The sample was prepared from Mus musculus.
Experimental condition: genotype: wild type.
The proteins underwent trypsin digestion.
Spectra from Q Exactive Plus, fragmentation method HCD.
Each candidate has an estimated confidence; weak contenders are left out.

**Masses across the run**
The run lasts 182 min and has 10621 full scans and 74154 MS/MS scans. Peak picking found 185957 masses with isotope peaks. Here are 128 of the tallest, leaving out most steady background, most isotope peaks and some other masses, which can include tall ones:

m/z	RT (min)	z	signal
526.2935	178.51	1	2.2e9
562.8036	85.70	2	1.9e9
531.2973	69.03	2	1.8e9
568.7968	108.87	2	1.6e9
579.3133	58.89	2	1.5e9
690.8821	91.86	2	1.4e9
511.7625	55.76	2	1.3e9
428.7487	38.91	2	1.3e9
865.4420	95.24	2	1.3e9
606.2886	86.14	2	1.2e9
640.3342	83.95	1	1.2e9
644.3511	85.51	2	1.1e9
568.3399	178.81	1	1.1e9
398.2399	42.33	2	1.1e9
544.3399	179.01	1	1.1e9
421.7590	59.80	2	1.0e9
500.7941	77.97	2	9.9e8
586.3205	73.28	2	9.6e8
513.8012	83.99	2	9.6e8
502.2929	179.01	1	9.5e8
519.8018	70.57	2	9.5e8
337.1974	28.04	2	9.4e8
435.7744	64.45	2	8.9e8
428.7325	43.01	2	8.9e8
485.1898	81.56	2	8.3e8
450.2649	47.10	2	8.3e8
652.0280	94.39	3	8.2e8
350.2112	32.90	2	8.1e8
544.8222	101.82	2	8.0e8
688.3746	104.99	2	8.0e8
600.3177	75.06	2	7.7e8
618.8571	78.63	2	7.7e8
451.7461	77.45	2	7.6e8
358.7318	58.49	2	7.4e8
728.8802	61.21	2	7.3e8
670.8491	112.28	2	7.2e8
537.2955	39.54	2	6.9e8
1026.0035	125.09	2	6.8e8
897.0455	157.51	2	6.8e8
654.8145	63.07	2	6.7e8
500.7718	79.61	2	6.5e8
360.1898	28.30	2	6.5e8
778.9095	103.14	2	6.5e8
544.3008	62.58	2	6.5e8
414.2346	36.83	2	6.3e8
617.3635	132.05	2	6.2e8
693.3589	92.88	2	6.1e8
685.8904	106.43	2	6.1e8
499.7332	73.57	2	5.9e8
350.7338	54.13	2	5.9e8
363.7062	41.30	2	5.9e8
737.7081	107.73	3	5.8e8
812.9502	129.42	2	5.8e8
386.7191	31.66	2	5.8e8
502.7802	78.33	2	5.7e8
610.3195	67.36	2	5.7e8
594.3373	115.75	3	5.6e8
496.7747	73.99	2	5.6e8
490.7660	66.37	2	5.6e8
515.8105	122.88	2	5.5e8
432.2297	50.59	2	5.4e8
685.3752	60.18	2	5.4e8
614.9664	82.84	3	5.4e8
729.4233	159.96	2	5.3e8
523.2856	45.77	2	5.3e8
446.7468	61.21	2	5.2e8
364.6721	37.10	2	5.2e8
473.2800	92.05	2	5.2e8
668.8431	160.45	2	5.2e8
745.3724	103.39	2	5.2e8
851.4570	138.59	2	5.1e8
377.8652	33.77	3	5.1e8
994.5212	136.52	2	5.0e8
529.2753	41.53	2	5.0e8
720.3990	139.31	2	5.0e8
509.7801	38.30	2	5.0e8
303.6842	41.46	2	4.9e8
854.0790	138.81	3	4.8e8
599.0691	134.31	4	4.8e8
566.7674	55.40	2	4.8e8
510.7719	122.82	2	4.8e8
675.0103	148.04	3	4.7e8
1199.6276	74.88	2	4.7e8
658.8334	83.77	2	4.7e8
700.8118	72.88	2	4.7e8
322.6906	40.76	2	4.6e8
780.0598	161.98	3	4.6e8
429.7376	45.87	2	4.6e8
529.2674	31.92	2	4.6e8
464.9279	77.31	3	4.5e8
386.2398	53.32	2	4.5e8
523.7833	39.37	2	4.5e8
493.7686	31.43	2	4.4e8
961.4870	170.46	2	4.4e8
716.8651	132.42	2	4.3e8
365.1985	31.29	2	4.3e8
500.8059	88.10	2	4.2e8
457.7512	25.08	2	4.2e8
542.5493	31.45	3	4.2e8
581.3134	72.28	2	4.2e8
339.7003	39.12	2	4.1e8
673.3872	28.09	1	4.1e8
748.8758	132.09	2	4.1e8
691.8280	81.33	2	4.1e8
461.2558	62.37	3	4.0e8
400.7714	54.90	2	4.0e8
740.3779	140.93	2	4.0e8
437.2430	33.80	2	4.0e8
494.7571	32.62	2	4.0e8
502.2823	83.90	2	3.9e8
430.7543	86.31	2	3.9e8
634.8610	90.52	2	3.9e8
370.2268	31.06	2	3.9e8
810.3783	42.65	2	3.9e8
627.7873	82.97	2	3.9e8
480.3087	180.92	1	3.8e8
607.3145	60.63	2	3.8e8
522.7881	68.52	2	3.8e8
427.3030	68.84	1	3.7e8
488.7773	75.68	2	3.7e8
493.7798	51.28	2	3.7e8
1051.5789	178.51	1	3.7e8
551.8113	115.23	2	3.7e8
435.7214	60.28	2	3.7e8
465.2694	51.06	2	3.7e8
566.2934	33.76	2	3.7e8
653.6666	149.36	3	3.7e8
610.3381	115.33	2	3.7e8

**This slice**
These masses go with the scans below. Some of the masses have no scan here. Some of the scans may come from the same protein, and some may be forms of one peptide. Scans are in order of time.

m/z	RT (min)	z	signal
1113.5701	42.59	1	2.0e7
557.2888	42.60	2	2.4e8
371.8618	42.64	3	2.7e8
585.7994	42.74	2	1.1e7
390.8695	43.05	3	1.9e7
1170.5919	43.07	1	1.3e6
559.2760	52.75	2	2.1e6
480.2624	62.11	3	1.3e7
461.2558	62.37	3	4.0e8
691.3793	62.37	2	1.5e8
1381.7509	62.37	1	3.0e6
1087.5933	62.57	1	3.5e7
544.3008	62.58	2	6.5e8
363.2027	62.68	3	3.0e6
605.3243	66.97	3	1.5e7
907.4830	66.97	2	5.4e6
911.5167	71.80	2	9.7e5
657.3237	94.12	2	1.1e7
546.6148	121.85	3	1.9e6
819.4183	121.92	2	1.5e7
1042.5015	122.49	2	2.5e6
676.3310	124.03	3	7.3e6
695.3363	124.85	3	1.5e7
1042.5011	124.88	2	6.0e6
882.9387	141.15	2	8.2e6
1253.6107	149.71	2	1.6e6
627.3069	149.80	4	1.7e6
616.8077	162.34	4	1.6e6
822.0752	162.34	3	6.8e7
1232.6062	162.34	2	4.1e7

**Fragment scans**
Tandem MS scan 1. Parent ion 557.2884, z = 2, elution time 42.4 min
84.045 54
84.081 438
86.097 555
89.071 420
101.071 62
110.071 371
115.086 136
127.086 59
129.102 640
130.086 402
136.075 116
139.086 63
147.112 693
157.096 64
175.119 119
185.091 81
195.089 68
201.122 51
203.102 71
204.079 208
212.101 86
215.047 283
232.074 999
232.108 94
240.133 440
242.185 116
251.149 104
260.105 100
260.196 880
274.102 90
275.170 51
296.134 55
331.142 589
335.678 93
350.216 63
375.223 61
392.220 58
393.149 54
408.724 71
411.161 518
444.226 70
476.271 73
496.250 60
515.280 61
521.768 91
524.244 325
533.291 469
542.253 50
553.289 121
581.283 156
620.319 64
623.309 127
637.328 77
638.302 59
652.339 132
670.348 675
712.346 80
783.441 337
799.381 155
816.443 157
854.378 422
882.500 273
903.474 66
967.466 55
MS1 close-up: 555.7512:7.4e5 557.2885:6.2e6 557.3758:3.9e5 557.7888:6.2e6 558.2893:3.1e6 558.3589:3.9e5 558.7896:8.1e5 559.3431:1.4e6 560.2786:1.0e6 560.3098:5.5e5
Assignment: AC(+57.02)VIHGTDLK (confidence 99%)
Matched peaks: b2 = 232.074 | y2 = 260.196 | y1 = 147.112 | y6 = 670.348 | y1-H2O = 129.102 | b3 = 331.142 | L/I immonium = 86.097 | internal HGTD = 411.161 | y5 = 533.291 | K-NH3 immonium = 84.081 | b8 = 854.378 | y1-NH3 = 130.086 | H immonium = 110.071 | y8 = 882.500 | a2 = 204.079 | b5 = 581.283 | y6-H2O = 652.339 | a5 = 553.289 | y2-H2O = 242.185 | internal IH = 251.149 | internal C(+57.02)V = 260.105 | y6²⁺ = 335.678 | y9²⁺ = 521.768 | internal GTD = 274.102 | y4 = 476.271 | b4 = 444.226 | internal HG = 195.089 | internal VIH = 350.216 | y5-H2O = 515.280 | y3 = 375.223 | b6 = 638.302 | y7²⁺ = 392.220 | b9 = 967.466 | internal HGT = 296.134

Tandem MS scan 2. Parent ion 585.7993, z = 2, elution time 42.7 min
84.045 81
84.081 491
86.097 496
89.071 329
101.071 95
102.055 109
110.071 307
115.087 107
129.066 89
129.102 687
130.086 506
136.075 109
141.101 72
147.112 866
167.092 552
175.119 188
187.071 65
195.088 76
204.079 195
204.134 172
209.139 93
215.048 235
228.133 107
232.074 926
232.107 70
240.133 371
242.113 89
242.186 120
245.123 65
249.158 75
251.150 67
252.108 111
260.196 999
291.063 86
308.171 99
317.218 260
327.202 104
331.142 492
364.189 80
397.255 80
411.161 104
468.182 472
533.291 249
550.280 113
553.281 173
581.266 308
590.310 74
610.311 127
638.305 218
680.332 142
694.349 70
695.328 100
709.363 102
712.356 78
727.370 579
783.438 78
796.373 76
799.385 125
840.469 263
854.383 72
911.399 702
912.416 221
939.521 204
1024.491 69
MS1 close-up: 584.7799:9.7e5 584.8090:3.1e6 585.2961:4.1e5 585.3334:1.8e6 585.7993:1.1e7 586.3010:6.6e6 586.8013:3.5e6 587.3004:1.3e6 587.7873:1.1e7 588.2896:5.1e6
Against scan 1, this peptide measures about 57.02 Da heavier. The peaks in common include that scan's b2, b3, y1, y2 and y5. Shifted by that mass: scan 1's b5 to 638.305, b6 to 695.328, b8 to 911.399, b9 to 1024.491, y6 to 727.370.
Assignment: AC(+57.02)VIH(+57.02)GTDLK (confidence 75%)
Matched peaks: y2 = 260.196 | b2 = 232.074 | y1 = 147.112 | b8 = 911.399 | y1-H2O = 129.102 | y6 = 727.370 | y1-NH3 = 130.086 | L/I immonium = 86.097 | b3 = 331.142 | K-NH3 immonium = 84.081 | internal H(+57.02)GTD = 468.182 | H immonium = 110.071 | y5 = 533.291 | b5 = 638.305 | y8 = 939.521 | a2 = 204.079 | a5 = 610.311 | y2-H2O = 242.186 | y9²⁺ = 550.280 | internal H(+57.02)G = 252.108 | y6-H2O = 709.363 | b6 = 695.328 | internal IH(+57.02) = 308.171 | y6²⁺ = 364.189 | b7 = 796.373 | b9 = 1024.491

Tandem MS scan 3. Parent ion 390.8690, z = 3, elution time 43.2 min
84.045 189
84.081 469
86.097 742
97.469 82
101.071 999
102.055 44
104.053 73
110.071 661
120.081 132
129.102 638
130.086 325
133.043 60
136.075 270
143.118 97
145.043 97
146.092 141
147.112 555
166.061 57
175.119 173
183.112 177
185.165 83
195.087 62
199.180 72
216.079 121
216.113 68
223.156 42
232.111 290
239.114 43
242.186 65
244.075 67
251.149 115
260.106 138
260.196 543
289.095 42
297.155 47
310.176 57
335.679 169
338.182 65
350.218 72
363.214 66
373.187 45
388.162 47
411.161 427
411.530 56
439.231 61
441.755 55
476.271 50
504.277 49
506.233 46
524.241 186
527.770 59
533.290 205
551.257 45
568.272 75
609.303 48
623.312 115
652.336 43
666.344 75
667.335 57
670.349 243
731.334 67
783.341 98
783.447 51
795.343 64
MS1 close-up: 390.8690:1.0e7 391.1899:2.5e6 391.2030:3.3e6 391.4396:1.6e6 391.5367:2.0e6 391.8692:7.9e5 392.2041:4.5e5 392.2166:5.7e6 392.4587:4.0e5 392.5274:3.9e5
Compared with scan 1, the neutral mass is about 57.02 Da heavier. The peaks in common include that scan's y1, y2, y4, y5, y6 and y6²⁺. Shifted by that mass: scan 1's b2 to 289.095, b3 to 388.162.
Assignment: (+57.02)-AC(+57.02)VIHGTDLK (confidence 90%)
Matched peaks: a1 = 101.071 | L/I immonium = 86.097 | H immonium = 110.071 | y1-H2O = 129.102 | y1 = 147.112 | y2 = 260.196 | K-NH3 immonium = 84.081 | internal HGTD = 411.161 | y1-NH3 = 130.086 | internal C(+57.02)V-CO = 232.111 | y6 = 670.349 | y5 = 533.290 | y6²⁺ = 335.679 | internal C(+57.02)V = 260.106 | internal IH = 251.149 | internal VIH = 350.218 | y2-H2O = 242.186 | internal HG = 195.087 | C(cam) immonium = 133.043 | y8²⁺ = 441.755 | y4 = 476.271 | b3 = 388.162 | internal C(+57.02)VI = 373.187 | y6-H2O = 652.336 | b2 = 289.095 | internal IH-CO = 223.156

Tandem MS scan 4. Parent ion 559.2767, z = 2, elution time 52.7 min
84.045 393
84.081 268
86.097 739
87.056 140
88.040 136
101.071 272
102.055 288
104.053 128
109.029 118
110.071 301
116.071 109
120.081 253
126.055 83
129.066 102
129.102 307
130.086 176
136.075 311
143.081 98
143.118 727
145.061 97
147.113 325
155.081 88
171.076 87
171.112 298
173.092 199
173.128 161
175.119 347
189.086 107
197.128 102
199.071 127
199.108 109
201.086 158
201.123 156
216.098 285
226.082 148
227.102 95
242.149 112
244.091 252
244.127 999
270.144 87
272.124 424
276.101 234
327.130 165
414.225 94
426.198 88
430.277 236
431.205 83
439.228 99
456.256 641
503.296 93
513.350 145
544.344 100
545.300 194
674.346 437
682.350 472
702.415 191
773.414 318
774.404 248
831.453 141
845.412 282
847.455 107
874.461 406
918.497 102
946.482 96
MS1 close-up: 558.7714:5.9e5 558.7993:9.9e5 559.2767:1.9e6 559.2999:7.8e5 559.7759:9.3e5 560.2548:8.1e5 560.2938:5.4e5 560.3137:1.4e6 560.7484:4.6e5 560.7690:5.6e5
Assignment: NETVEDIAAR (confidence 99%)
Matched peaks: L/I immonium = 86.097 | y6 = 674.346 | y8 = 874.461 | E-H2O immonium = 84.045 | y1 = 175.119 | y7 = 773.414 | E immonium = 102.055 | a2 = 216.098 | b2 = 244.091 | y4 = 430.277 | y5 = 545.300 | b3-H2O = 327.130 | b2-H2O = 226.082 | a1 = 87.056 | D immonium = 88.040 | b4-H2O = 426.198

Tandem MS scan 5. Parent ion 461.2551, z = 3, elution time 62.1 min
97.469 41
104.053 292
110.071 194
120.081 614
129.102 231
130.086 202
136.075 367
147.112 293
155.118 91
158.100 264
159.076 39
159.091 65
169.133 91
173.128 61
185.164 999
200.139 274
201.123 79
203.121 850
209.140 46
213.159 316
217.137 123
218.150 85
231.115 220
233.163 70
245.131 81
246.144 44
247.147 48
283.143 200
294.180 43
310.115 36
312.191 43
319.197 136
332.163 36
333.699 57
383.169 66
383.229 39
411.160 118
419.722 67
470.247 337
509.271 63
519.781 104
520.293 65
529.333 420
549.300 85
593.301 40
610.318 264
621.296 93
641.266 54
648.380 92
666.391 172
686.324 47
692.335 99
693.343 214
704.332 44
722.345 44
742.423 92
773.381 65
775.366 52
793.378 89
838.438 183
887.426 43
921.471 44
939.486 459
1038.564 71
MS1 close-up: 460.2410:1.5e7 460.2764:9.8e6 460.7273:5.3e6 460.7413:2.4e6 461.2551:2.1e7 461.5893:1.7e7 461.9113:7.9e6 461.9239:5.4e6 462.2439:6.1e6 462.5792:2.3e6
Assignment: VIMVTGDHPITAK (confidence 99%)
Matched peaks: a2 = 185.164 | internal MV-CO = 203.121 | y9 = 939.486 | y5 = 529.333 | y9²⁺ = 470.247 | b2 = 213.159 | y1 = 147.112 | M immonium = 104.053 | y2-H2O = 200.139 | y1-H2O = 129.102 | internal MV = 231.115 | y1-NH3 = 130.086 | H immonium = 110.071 | y8 = 838.438 | y6 = 666.391 | y3 = 319.197 | internal IM-CO = 217.137 | internal TGDH = 411.160 | y10²⁺ = 519.781 | y6-H2O = 648.380 | y2 = 218.150 | internal IM = 245.131 | y2-NH3 = 201.123 | y10 = 1038.564 | y8²⁺ = 419.722 | y6²⁺ = 333.699 | y9-H2O = 921.471 | internal PIT-H2O = 294.180 | internal PIT = 312.191 | internal PITA = 383.229 | internal TG = 159.076 | internal MVT = 332.163 | internal GDH = 310.115

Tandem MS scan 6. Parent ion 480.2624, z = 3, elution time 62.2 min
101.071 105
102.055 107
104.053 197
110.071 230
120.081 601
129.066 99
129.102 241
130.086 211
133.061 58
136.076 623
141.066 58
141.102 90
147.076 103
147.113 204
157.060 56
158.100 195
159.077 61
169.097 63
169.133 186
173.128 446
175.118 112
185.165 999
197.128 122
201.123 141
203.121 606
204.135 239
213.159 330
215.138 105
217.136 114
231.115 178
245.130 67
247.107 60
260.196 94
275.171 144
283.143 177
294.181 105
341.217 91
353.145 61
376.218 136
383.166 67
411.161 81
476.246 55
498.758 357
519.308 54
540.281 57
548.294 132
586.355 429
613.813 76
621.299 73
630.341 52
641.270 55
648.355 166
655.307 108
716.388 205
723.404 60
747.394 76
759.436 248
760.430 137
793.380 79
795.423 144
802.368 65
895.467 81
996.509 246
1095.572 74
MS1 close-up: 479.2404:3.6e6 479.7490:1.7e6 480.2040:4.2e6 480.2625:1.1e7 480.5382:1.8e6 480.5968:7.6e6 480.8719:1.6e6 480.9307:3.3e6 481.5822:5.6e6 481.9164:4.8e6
Assignment: unidentified

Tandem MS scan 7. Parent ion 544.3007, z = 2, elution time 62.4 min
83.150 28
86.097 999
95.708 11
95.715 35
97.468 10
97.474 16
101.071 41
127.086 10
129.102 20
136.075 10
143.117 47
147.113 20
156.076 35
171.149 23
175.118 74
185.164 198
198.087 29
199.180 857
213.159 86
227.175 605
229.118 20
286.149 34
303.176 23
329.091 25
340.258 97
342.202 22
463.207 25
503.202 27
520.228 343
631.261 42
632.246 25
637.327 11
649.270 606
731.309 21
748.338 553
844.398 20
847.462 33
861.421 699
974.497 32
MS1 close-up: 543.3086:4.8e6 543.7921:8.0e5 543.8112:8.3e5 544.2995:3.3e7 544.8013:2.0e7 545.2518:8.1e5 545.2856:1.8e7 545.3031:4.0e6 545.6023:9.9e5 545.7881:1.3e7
Assignment: LIIVEGC(+57.02)QR (confidence 99%)
Matched peaks: L/I immonium = 86.097 | a2 = 199.180 | y7 = 861.421 | y5 = 649.270 | b2 = 227.175 | y6 = 748.338 | y4 = 520.228 | internal IV-CO = 185.164 | b3 = 340.258 | internal IV = 213.159 | y1 = 175.118 | y5-H2O = 631.261 | Q immonium = 101.071 | y2-NH3 = 286.149 | y8 = 974.497 | y4-NH3 = 503.202 | y3 = 463.207 | y5-NH3 = 632.246 | y2 = 303.176 | internal IVE = 342.202 | y6-NH3 = 731.309 | y7-NH3 = 844.398 | internal VE = 229.118

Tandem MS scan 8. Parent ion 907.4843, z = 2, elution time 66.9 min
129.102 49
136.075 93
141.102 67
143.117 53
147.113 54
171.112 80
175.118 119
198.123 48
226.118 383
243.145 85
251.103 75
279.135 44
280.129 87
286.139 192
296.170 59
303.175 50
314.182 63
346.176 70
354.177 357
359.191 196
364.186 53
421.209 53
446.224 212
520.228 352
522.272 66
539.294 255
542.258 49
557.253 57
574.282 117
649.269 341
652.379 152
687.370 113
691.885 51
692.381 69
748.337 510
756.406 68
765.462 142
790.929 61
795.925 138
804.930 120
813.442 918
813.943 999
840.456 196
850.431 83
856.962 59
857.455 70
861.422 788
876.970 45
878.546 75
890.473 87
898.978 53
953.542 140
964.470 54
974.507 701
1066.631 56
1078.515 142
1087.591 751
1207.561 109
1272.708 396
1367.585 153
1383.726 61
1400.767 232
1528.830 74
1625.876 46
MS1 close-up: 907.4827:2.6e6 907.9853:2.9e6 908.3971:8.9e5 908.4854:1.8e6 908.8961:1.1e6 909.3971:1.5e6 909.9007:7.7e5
Compared with scan 7, this peptide measures about 726.37 Da heavier. Recurring here: that scan's y1, y2, y4, y5, y6, y7 and y8. Shifted by that mass: scan 7's b2 to 953.542 (b8 here), b3 to 1066.631 (b9 here).
Assignment: TSPQQK(+57.02)LIIVEGC(+57.02)QR (confidence 90%)
Matched peaks: y13²⁺+i = 813.943 | y13²⁺ = 813.442 | y7 = 861.422 | y9 = 1087.591 | y8 = 974.507 | y6 = 748.337 | y10 = 1272.708 | internal PQ = 226.118 | internal PQQ = 354.177 | y4 = 520.228 | y5 = 649.269 | internal PQQK(+57.02) = 539.294 | y11 = 1400.767 | b7 = 840.456 | b3 = 286.139 | internal PQQK(+57.02)L = 652.379 | internal PQQK(+57.02)LI = 765.462 | b8 = 953.542 | y13-NH3²⁺ = 804.930 | y1 = 175.118 | y12 = 1528.830 | y11-H2O²⁺+i = 692.381 | internal QK(+57.02) = 314.182 | y11-NH3 = 1383.726 | y14²⁺ = 856.962 | b9 = 1066.631 | y11-H2O²⁺ = 691.885 | y2 = 303.175 | b5 = 542.258 | internal PQ-CO = 198.123 | y13 = 1625.876

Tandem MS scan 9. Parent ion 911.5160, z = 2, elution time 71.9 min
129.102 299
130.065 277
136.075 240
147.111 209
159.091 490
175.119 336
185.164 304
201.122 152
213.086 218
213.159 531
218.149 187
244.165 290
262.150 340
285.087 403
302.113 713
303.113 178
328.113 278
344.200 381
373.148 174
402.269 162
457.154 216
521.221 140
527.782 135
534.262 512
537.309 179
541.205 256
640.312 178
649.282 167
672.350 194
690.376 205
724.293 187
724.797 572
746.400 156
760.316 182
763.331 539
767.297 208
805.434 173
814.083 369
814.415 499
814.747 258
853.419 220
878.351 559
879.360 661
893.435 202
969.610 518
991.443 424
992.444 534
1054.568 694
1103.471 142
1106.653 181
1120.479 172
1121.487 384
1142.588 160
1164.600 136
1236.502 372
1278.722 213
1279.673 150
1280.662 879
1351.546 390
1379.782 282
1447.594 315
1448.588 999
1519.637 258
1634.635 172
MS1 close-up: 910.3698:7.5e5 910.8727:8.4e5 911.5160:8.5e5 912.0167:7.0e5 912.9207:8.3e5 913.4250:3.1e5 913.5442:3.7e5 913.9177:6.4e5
Against scan 5, this peptide measures about 440.27 Da heavier. Recurring here: that scan's b2, y1 and y2. Shifted by that mass, divided by the ion's charge: scan 5's y5 to 969.610 (y9 here), y6 to 1106.653 (y10 here), y8 to 1278.722 (y12 here), y9 to 1379.782 (y13 here), y9²⁺ to 690.376 (y13²⁺ here).
Assignment: VIMVTGDHPITAK(+57.02)AIAK (confidence 70%)
Matched peaks: b2 = 213.159 | y9 = 969.610 | b3 = 344.200 | a2 = 185.164 | y1-H2O = 129.102 | y13 = 1379.782 | b8 = 853.419 | y12 = 1278.722 | y1 = 147.111 | y13²⁺ = 690.376 | y2 = 218.149 | y10 = 1106.653 | y15²⁺ = 805.434 | y4 = 402.269 | b14²⁺ = 746.400 | y2-NH3 = 201.122 | b11 = 1164.600

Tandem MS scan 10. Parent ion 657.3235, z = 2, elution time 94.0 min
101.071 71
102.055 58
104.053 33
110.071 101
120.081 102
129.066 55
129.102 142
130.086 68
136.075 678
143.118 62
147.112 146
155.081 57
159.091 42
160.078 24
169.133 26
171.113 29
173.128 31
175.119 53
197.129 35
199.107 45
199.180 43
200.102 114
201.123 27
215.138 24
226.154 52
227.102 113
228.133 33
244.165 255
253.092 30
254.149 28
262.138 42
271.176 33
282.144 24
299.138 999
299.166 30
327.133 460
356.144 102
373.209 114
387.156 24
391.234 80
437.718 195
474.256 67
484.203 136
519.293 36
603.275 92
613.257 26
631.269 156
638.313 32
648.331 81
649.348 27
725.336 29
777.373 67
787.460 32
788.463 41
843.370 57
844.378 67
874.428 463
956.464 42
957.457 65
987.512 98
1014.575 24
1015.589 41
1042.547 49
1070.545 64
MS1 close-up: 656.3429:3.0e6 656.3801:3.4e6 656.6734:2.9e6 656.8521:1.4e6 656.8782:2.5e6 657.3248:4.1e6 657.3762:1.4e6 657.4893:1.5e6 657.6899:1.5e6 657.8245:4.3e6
Assignment: YYLPEEQFPK (confidence 99%)
Matched peaks: a2 = 299.138 | Y immonium = 136.075 | y7 = 874.428 | b2 = 327.133 | y2 = 244.165 | y7²⁺ = 437.718 | internal PEEQF = 631.269 | y1 = 147.112 | y1-H2O = 129.102 | internal PEEQ = 484.203 | internal PE = 227.102 | internal PEE = 356.144 | F immonium = 120.081 | y8 = 987.512 | y5 = 648.331 | y3 = 391.234 | Q immonium = 101.071 | y1-NH3 = 130.086 | y6 = 777.373 | E immonium = 102.055 | y2-H2O = 226.154 | internal PE-CO = 199.107 | y4 = 519.293

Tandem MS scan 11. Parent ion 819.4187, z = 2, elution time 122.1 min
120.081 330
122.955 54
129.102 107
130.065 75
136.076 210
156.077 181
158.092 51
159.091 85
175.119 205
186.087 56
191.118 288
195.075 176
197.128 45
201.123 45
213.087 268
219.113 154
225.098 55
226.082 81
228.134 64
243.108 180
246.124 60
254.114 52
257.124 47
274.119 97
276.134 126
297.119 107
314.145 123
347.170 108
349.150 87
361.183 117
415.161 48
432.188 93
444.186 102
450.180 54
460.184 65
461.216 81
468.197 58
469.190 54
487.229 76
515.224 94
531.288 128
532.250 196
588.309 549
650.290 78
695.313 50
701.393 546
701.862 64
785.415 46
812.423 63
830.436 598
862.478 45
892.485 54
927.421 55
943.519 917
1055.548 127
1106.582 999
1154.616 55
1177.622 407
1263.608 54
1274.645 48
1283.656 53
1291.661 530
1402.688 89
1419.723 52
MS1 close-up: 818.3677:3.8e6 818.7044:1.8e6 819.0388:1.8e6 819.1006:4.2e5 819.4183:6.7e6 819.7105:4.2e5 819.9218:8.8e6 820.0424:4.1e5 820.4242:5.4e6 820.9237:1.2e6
Assignment: AFQNAYLELGGLGER (confidence 99%)
Matched peaks: y10 = 1106.582 | y9 = 943.519 | y8 = 830.436 | y6 = 588.309 | y7 = 701.393 | y12 = 1291.661 | y11 = 1177.622 | F immonium = 120.081 | a2 = 191.118 | Y immonium = 136.076 | y1 = 175.119 | b5 = 532.250 | internal QN = 243.108 | b2 = 219.113 | y5 = 531.288 | internal FQ = 276.134 | internal QNA = 314.145 | y3 = 361.183 | b3 = 347.170 | b4-NH3 = 444.186 | b5-NH3 = 515.224 | y13-NH3 = 1402.688 | internal NAY = 349.150 | b4 = 461.216 | internal LGG = 228.134 | y8-H2O = 812.423 | internal NA = 186.087 | y13 = 1419.723 | y1-NH3 = 158.092 | b6 = 695.313 | y12-NH3 = 1274.645

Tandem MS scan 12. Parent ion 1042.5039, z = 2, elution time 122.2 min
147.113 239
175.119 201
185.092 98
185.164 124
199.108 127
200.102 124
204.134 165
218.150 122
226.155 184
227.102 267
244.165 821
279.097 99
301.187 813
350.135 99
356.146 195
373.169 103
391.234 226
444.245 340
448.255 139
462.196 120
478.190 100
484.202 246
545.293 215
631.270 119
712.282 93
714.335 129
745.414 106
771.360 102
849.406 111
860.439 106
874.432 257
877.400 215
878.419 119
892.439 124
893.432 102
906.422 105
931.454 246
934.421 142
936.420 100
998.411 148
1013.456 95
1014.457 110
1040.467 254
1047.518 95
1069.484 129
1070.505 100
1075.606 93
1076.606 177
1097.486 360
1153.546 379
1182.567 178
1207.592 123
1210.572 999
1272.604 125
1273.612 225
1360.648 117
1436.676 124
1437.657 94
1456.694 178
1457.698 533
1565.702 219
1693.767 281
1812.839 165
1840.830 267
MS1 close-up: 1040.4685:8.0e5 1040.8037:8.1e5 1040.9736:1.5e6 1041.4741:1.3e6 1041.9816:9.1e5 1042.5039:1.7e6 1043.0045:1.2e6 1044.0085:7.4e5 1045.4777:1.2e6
Assignment: VLGFC(+57.02)HYYLPE(+57.02)EQFPK (confidence 40%) / VLGFC(+57.02)HYYLPEE(+57.02)QFPK (confidence 20%) / VLGFC(+57.02)H(+57.02)YYLPEEQFPK (confidence 10%)
These differ only in where the modification sits.
Matched peaks, assuming the first: y2 = 244.165 | b9 = 1153.546 | b13 = 1693.767 | b14 = 1840.830 | b8 = 1040.467 | y7 = 931.454 | y1 = 147.113 | y3 = 391.234 | b12 = 1565.702 | b7 = 877.400 | y2-H2O = 226.155 | a14 = 1812.839 | b6 = 714.335 | a2 = 185.164 | b11 = 1436.676 | y9 = 1207.592 | a7 = 849.406 | y14²⁺ = 936.420

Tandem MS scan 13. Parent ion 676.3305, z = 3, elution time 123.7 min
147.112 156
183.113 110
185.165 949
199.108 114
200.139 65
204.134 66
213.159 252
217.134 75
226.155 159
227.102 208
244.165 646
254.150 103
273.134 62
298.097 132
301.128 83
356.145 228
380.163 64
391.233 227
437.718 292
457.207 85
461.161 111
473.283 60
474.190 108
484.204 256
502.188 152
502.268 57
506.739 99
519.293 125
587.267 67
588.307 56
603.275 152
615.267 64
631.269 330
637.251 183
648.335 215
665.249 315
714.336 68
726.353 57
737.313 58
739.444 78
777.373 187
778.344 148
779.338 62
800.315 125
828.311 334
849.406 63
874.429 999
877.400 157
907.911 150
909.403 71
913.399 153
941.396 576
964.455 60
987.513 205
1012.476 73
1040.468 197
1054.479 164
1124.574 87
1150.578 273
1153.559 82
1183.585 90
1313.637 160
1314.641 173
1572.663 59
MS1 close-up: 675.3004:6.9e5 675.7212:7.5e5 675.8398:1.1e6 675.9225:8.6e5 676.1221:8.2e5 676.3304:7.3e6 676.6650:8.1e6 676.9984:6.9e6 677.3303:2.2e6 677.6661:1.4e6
Compared with scan 10, this peptide measures about 713.34 Da heavier. Recurring here: scan 10's y2, y3, y4, y5, y6, y7, y7²⁺ and y8. Shifted by that mass: scan 10's b2 to 1040.468 (b8 here).
Assignment: VLGFC(+57.02)HYYLPEEQFPK (confidence 99%)
Matched peaks: y7 = 874.429 | a2 = 185.165 | y2 = 244.165 | internal PEEQF = 631.269 | y7²⁺ = 437.718 | y9 = 1150.578 | internal PEEQ = 484.204 | b2 = 213.159 | internal PEE = 356.145 | y3 = 391.233 | y5 = 648.335 | internal PE = 227.102 | y8 = 987.513 | b8 = 1040.468 | y6 = 777.373 | y10+i = 1314.641 | y10 = 1313.637 | y2-H2O = 226.155 | b7 = 877.400 | y1 = 147.112 | internal GFC(+57.02)H = 502.188 | y14²⁺ = 907.911 | internal C(+57.02)H = 298.097 | y4 = 519.293 | internal PE-CO = 199.108 | internal C(+57.02)HY = 461.161 | internal HY = 301.128 | a8 = 1012.476 | b6 = 714.336 | a7 = 849.406 | internal HY-CO = 273.134 | y15²⁺ = 964.455 | y4-NH3 = 502.268

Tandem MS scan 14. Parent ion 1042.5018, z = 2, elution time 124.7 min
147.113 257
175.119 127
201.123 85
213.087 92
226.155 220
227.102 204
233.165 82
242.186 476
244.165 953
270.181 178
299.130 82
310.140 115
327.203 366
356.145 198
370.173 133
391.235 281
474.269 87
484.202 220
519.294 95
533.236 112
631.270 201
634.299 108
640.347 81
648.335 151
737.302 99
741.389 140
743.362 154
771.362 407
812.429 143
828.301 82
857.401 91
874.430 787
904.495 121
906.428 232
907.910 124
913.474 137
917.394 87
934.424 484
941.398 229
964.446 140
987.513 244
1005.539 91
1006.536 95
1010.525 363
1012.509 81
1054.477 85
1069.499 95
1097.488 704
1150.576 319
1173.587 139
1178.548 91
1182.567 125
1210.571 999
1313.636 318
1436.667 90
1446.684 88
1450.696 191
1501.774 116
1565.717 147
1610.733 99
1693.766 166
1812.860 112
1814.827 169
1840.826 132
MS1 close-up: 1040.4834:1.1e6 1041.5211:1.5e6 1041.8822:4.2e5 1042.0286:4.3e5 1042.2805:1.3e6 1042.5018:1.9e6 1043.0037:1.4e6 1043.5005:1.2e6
Compared with scan 13, this peptide measures about 57.02 Da heavier. The peaks in common include scan 13's y4, y5, y7, y8, y9, y10, y14²⁺ and y15²⁺. Shifted by that mass: scan 13's b2 to 270.181, b6 to 771.362, b7 to 934.424, b8 to 1097.488.
Assignment: (+57.02)-VLGFC(+57.02)HYYLPEEQFPK (confidence 85%)
Matched peaks: b9 = 1210.571 | y2 = 244.165 | y7 = 874.430 | b8 = 1097.488 | b7 = 934.424 | a2 = 242.186 | b6 = 771.362 | b3 = 327.203 | y9 = 1150.576 | y10 = 1313.636 | y3 = 391.235 | y1 = 147.113 | y8 = 987.513 | a7 = 906.428 | y2-H2O = 226.155 | internal PEEQ = 484.202 | internal PE = 227.102 | internal PEEQF = 631.270 | internal PEE = 356.145 | y11 = 1450.696 | b2 = 270.181 | y14 = 1814.827 | b13 = 1693.766 | a6 = 743.362 | y5 = 648.335 | b12 = 1565.717 | y15²⁺ = 964.446 | b14 = 1840.826 | y14²⁺ = 907.910 | b5 = 634.299 | y12 = 1610.733 | y4 = 519.294 | a8 = 1069.499 | y7-NH3 = 857.401 | b11 = 1436.667 | b4 = 474.269

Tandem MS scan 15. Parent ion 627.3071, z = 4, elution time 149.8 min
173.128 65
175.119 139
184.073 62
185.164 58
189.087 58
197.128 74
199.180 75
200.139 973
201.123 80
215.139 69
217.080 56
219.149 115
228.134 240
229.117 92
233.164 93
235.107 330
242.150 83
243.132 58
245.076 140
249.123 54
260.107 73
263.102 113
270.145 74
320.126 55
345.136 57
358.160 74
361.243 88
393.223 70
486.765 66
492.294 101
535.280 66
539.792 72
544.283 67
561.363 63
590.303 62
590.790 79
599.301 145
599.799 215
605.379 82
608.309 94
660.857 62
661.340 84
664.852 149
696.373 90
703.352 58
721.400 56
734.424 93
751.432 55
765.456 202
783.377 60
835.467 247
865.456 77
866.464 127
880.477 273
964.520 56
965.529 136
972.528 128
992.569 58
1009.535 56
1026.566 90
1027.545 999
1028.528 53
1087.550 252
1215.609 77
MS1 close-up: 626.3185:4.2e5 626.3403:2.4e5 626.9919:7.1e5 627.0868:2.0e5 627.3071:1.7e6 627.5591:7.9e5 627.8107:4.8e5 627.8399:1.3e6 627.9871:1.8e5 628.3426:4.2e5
Assignment: DFTSEQIDEILQN(+0.98)HTEIVFAR (confidence 98%)
Matched peaks: a2 = 235.107 | y9 = 1087.550 | y7 = 835.467 | y10-NH3²⁺ = 599.799 | y11²⁺ = 664.852 | y10-H2O²⁺ = 599.301 | y1 = 175.119 | y8 = 972.528 | b2 = 263.102 | y4 = 492.294 | y10²⁺ = 608.309 | y6 = 734.424 | y5 = 605.379 | y10 = 1215.609 | internal IDE = 358.160 | y3 = 393.223 | y9²⁺ = 544.283 | y8²⁺ = 486.765 | y9-H2O²⁺ = 535.280 | y12²⁺ = 721.400 | y17²⁺ = 1028.528

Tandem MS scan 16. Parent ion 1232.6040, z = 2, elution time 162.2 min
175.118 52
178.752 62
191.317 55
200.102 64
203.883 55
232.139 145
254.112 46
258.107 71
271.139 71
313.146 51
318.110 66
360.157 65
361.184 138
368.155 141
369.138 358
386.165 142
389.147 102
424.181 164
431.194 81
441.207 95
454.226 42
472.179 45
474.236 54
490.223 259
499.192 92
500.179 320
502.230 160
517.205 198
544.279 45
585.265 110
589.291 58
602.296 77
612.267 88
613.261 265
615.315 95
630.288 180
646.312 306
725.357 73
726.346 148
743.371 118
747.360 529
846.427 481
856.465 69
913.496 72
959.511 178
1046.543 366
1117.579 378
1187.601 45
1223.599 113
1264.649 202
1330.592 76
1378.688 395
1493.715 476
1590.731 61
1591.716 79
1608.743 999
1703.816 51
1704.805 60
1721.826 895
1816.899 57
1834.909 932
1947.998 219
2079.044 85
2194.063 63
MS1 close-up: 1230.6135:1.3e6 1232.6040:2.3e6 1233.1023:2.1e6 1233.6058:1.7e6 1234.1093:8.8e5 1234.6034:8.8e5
Assignment: QAADMILLDDNFASIVTGVEEGR (confidence 99%)
Matched peaks: y15 = 1608.743 | y17 = 1834.909 | y16 = 1721.826 | y7 = 747.360 | y8 = 846.427 | y14 = 1493.715 | y13 = 1378.688 | y11 = 1117.579 | y10 = 1046.543 | b4-NH3 = 369.138 | b5-NH3 = 500.179 | y6 = 646.312 | b6-NH3 = 613.261 | y4 = 490.223 | y18 = 1947.998 | y12 = 1264.649 | b5 = 517.205 | b6 = 630.288 | y9 = 959.511 | b7-NH3 = 726.346 | y2 = 232.139 | b4 = 386.165 | b4-H2O = 368.155 | y3 = 361.184 | b7 = 743.371 | parent-H2O²⁺ = 1223.599 | internal AADM = 389.147 | b5-H2O = 499.192 | y19 = 2079.044 | internal ADMI = 431.194 | y15-NH3 = 1591.716 | a6 = 602.296 | b12-NH3 = 1330.592 | b7-H2O = 725.357 | internal AAD = 258.107 | b3 = 271.139 | internal ADM = 318.110 | internal DMI = 360.157 | b2 = 200.102 | y20 = 2194.063 | y15-H2O = 1590.731 | y16-NH3 = 1704.805 | y5 = 589.291 | y17-H2O = 1816.899 | y1 = 175.118 | y16-H2O = 1703.816 | b3-NH3 = 254.112

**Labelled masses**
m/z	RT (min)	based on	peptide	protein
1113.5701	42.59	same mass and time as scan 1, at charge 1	AC(+57.02)VIHGTDLK	Atp1a3
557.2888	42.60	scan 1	AC(+57.02)VIHGTDLK	Atp1a3
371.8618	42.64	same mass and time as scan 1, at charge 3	AC(+57.02)VIHGTDLK	Atp1a3
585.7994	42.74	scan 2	AC(+57.02)VIH(+57.02)GTDLK (uncertain)	Atp1a3, if the peptide is right
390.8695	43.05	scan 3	(+57.02)-AC(+57.02)VIHGTDLK	Atp1a3
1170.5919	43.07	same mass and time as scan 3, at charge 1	(+57.02)-AC(+57.02)VIHGTDLK	Atp1a3
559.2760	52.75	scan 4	NETVEDIAAR	Atp1a3 (or a close relative)
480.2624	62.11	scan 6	not assigned	-
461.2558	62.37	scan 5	VIMVTGDHPITAK	Atp1a3 (or a close relative)
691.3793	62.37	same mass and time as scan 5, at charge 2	VIMVTGDHPITAK	Atp1a3 (or a close relative)
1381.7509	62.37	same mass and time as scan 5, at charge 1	VIMVTGDHPITAK	Atp1a3 (or a close relative)
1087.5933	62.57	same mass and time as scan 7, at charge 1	LIIVEGC(+57.02)QR	Atp1a3 (or a close relative)
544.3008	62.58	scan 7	LIIVEGC(+57.02)QR	Atp1a3 (or a close relative)
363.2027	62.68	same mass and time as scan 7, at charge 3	LIIVEGC(+57.02)QR	Atp1a3 (or a close relative)
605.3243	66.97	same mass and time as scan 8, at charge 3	TSPQQK(+57.02)LIIVEGC(+57.02)QR	Atp1a3 (or a close relative)
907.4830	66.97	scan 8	TSPQQK(+57.02)LIIVEGC(+57.02)QR	Atp1a3 (or a close relative)
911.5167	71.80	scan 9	VIMVTGDHPITAK(+57.02)AIAK (uncertain)	Atp1a3 (or a close relative), if the peptide is right
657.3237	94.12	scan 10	YYLPEEQFPK	Atp1a3
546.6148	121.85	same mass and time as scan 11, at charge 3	AFQNAYLELGGLGER	Atp1a3 (or a close relative)
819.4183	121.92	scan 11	AFQNAYLELGGLGER	Atp1a3 (or a close relative)
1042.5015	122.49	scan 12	VLGFC(+57.02)HYYLPE(+57.02)EQFPK (only a guess)	Atp1a3, if the peptide is right
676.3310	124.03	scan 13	VLGFC(+57.02)HYYLPEEQFPK	Atp1a3
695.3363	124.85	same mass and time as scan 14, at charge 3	(+57.02)-VLGFC(+57.02)HYYLPEEQFPK	Atp1a3
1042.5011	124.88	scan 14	(+57.02)-VLGFC(+57.02)HYYLPEEQFPK	Atp1a3
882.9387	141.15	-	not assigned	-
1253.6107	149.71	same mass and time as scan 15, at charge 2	DFTSEQIDEILQN(+0.98)HTEIVFAR	Atp1a3
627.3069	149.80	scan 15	DFTSEQIDEILQN(+0.98)HTEIVFAR	Atp1a3
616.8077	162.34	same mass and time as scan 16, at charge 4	QAADMILLDDNFASIVTGVEEGR	Atp1a3 (or a close relative)
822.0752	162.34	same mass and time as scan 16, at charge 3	QAADMILLDDNFASIVTGVEEGR	Atp1a3 (or a close relative)
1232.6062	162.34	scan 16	QAADMILLDDNFASIVTGVEEGR	Atp1a3 (or a close relative)

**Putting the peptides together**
- Scans 1, 3, 4, 5, 7, 8, 10, 11, 13, 14, 15 and 16: 10 peptides of Sodium/potassium-transporting ATPase subunit alpha-3 (Atp1a3, Q6PIC6). These scans cover residues 527-557, 603-615, 628-637, 652-697 and 734-756 of its 1013 residues. 6 of the peptides could also come from a close relative. Scans 2, 9 and 12 may belong here too.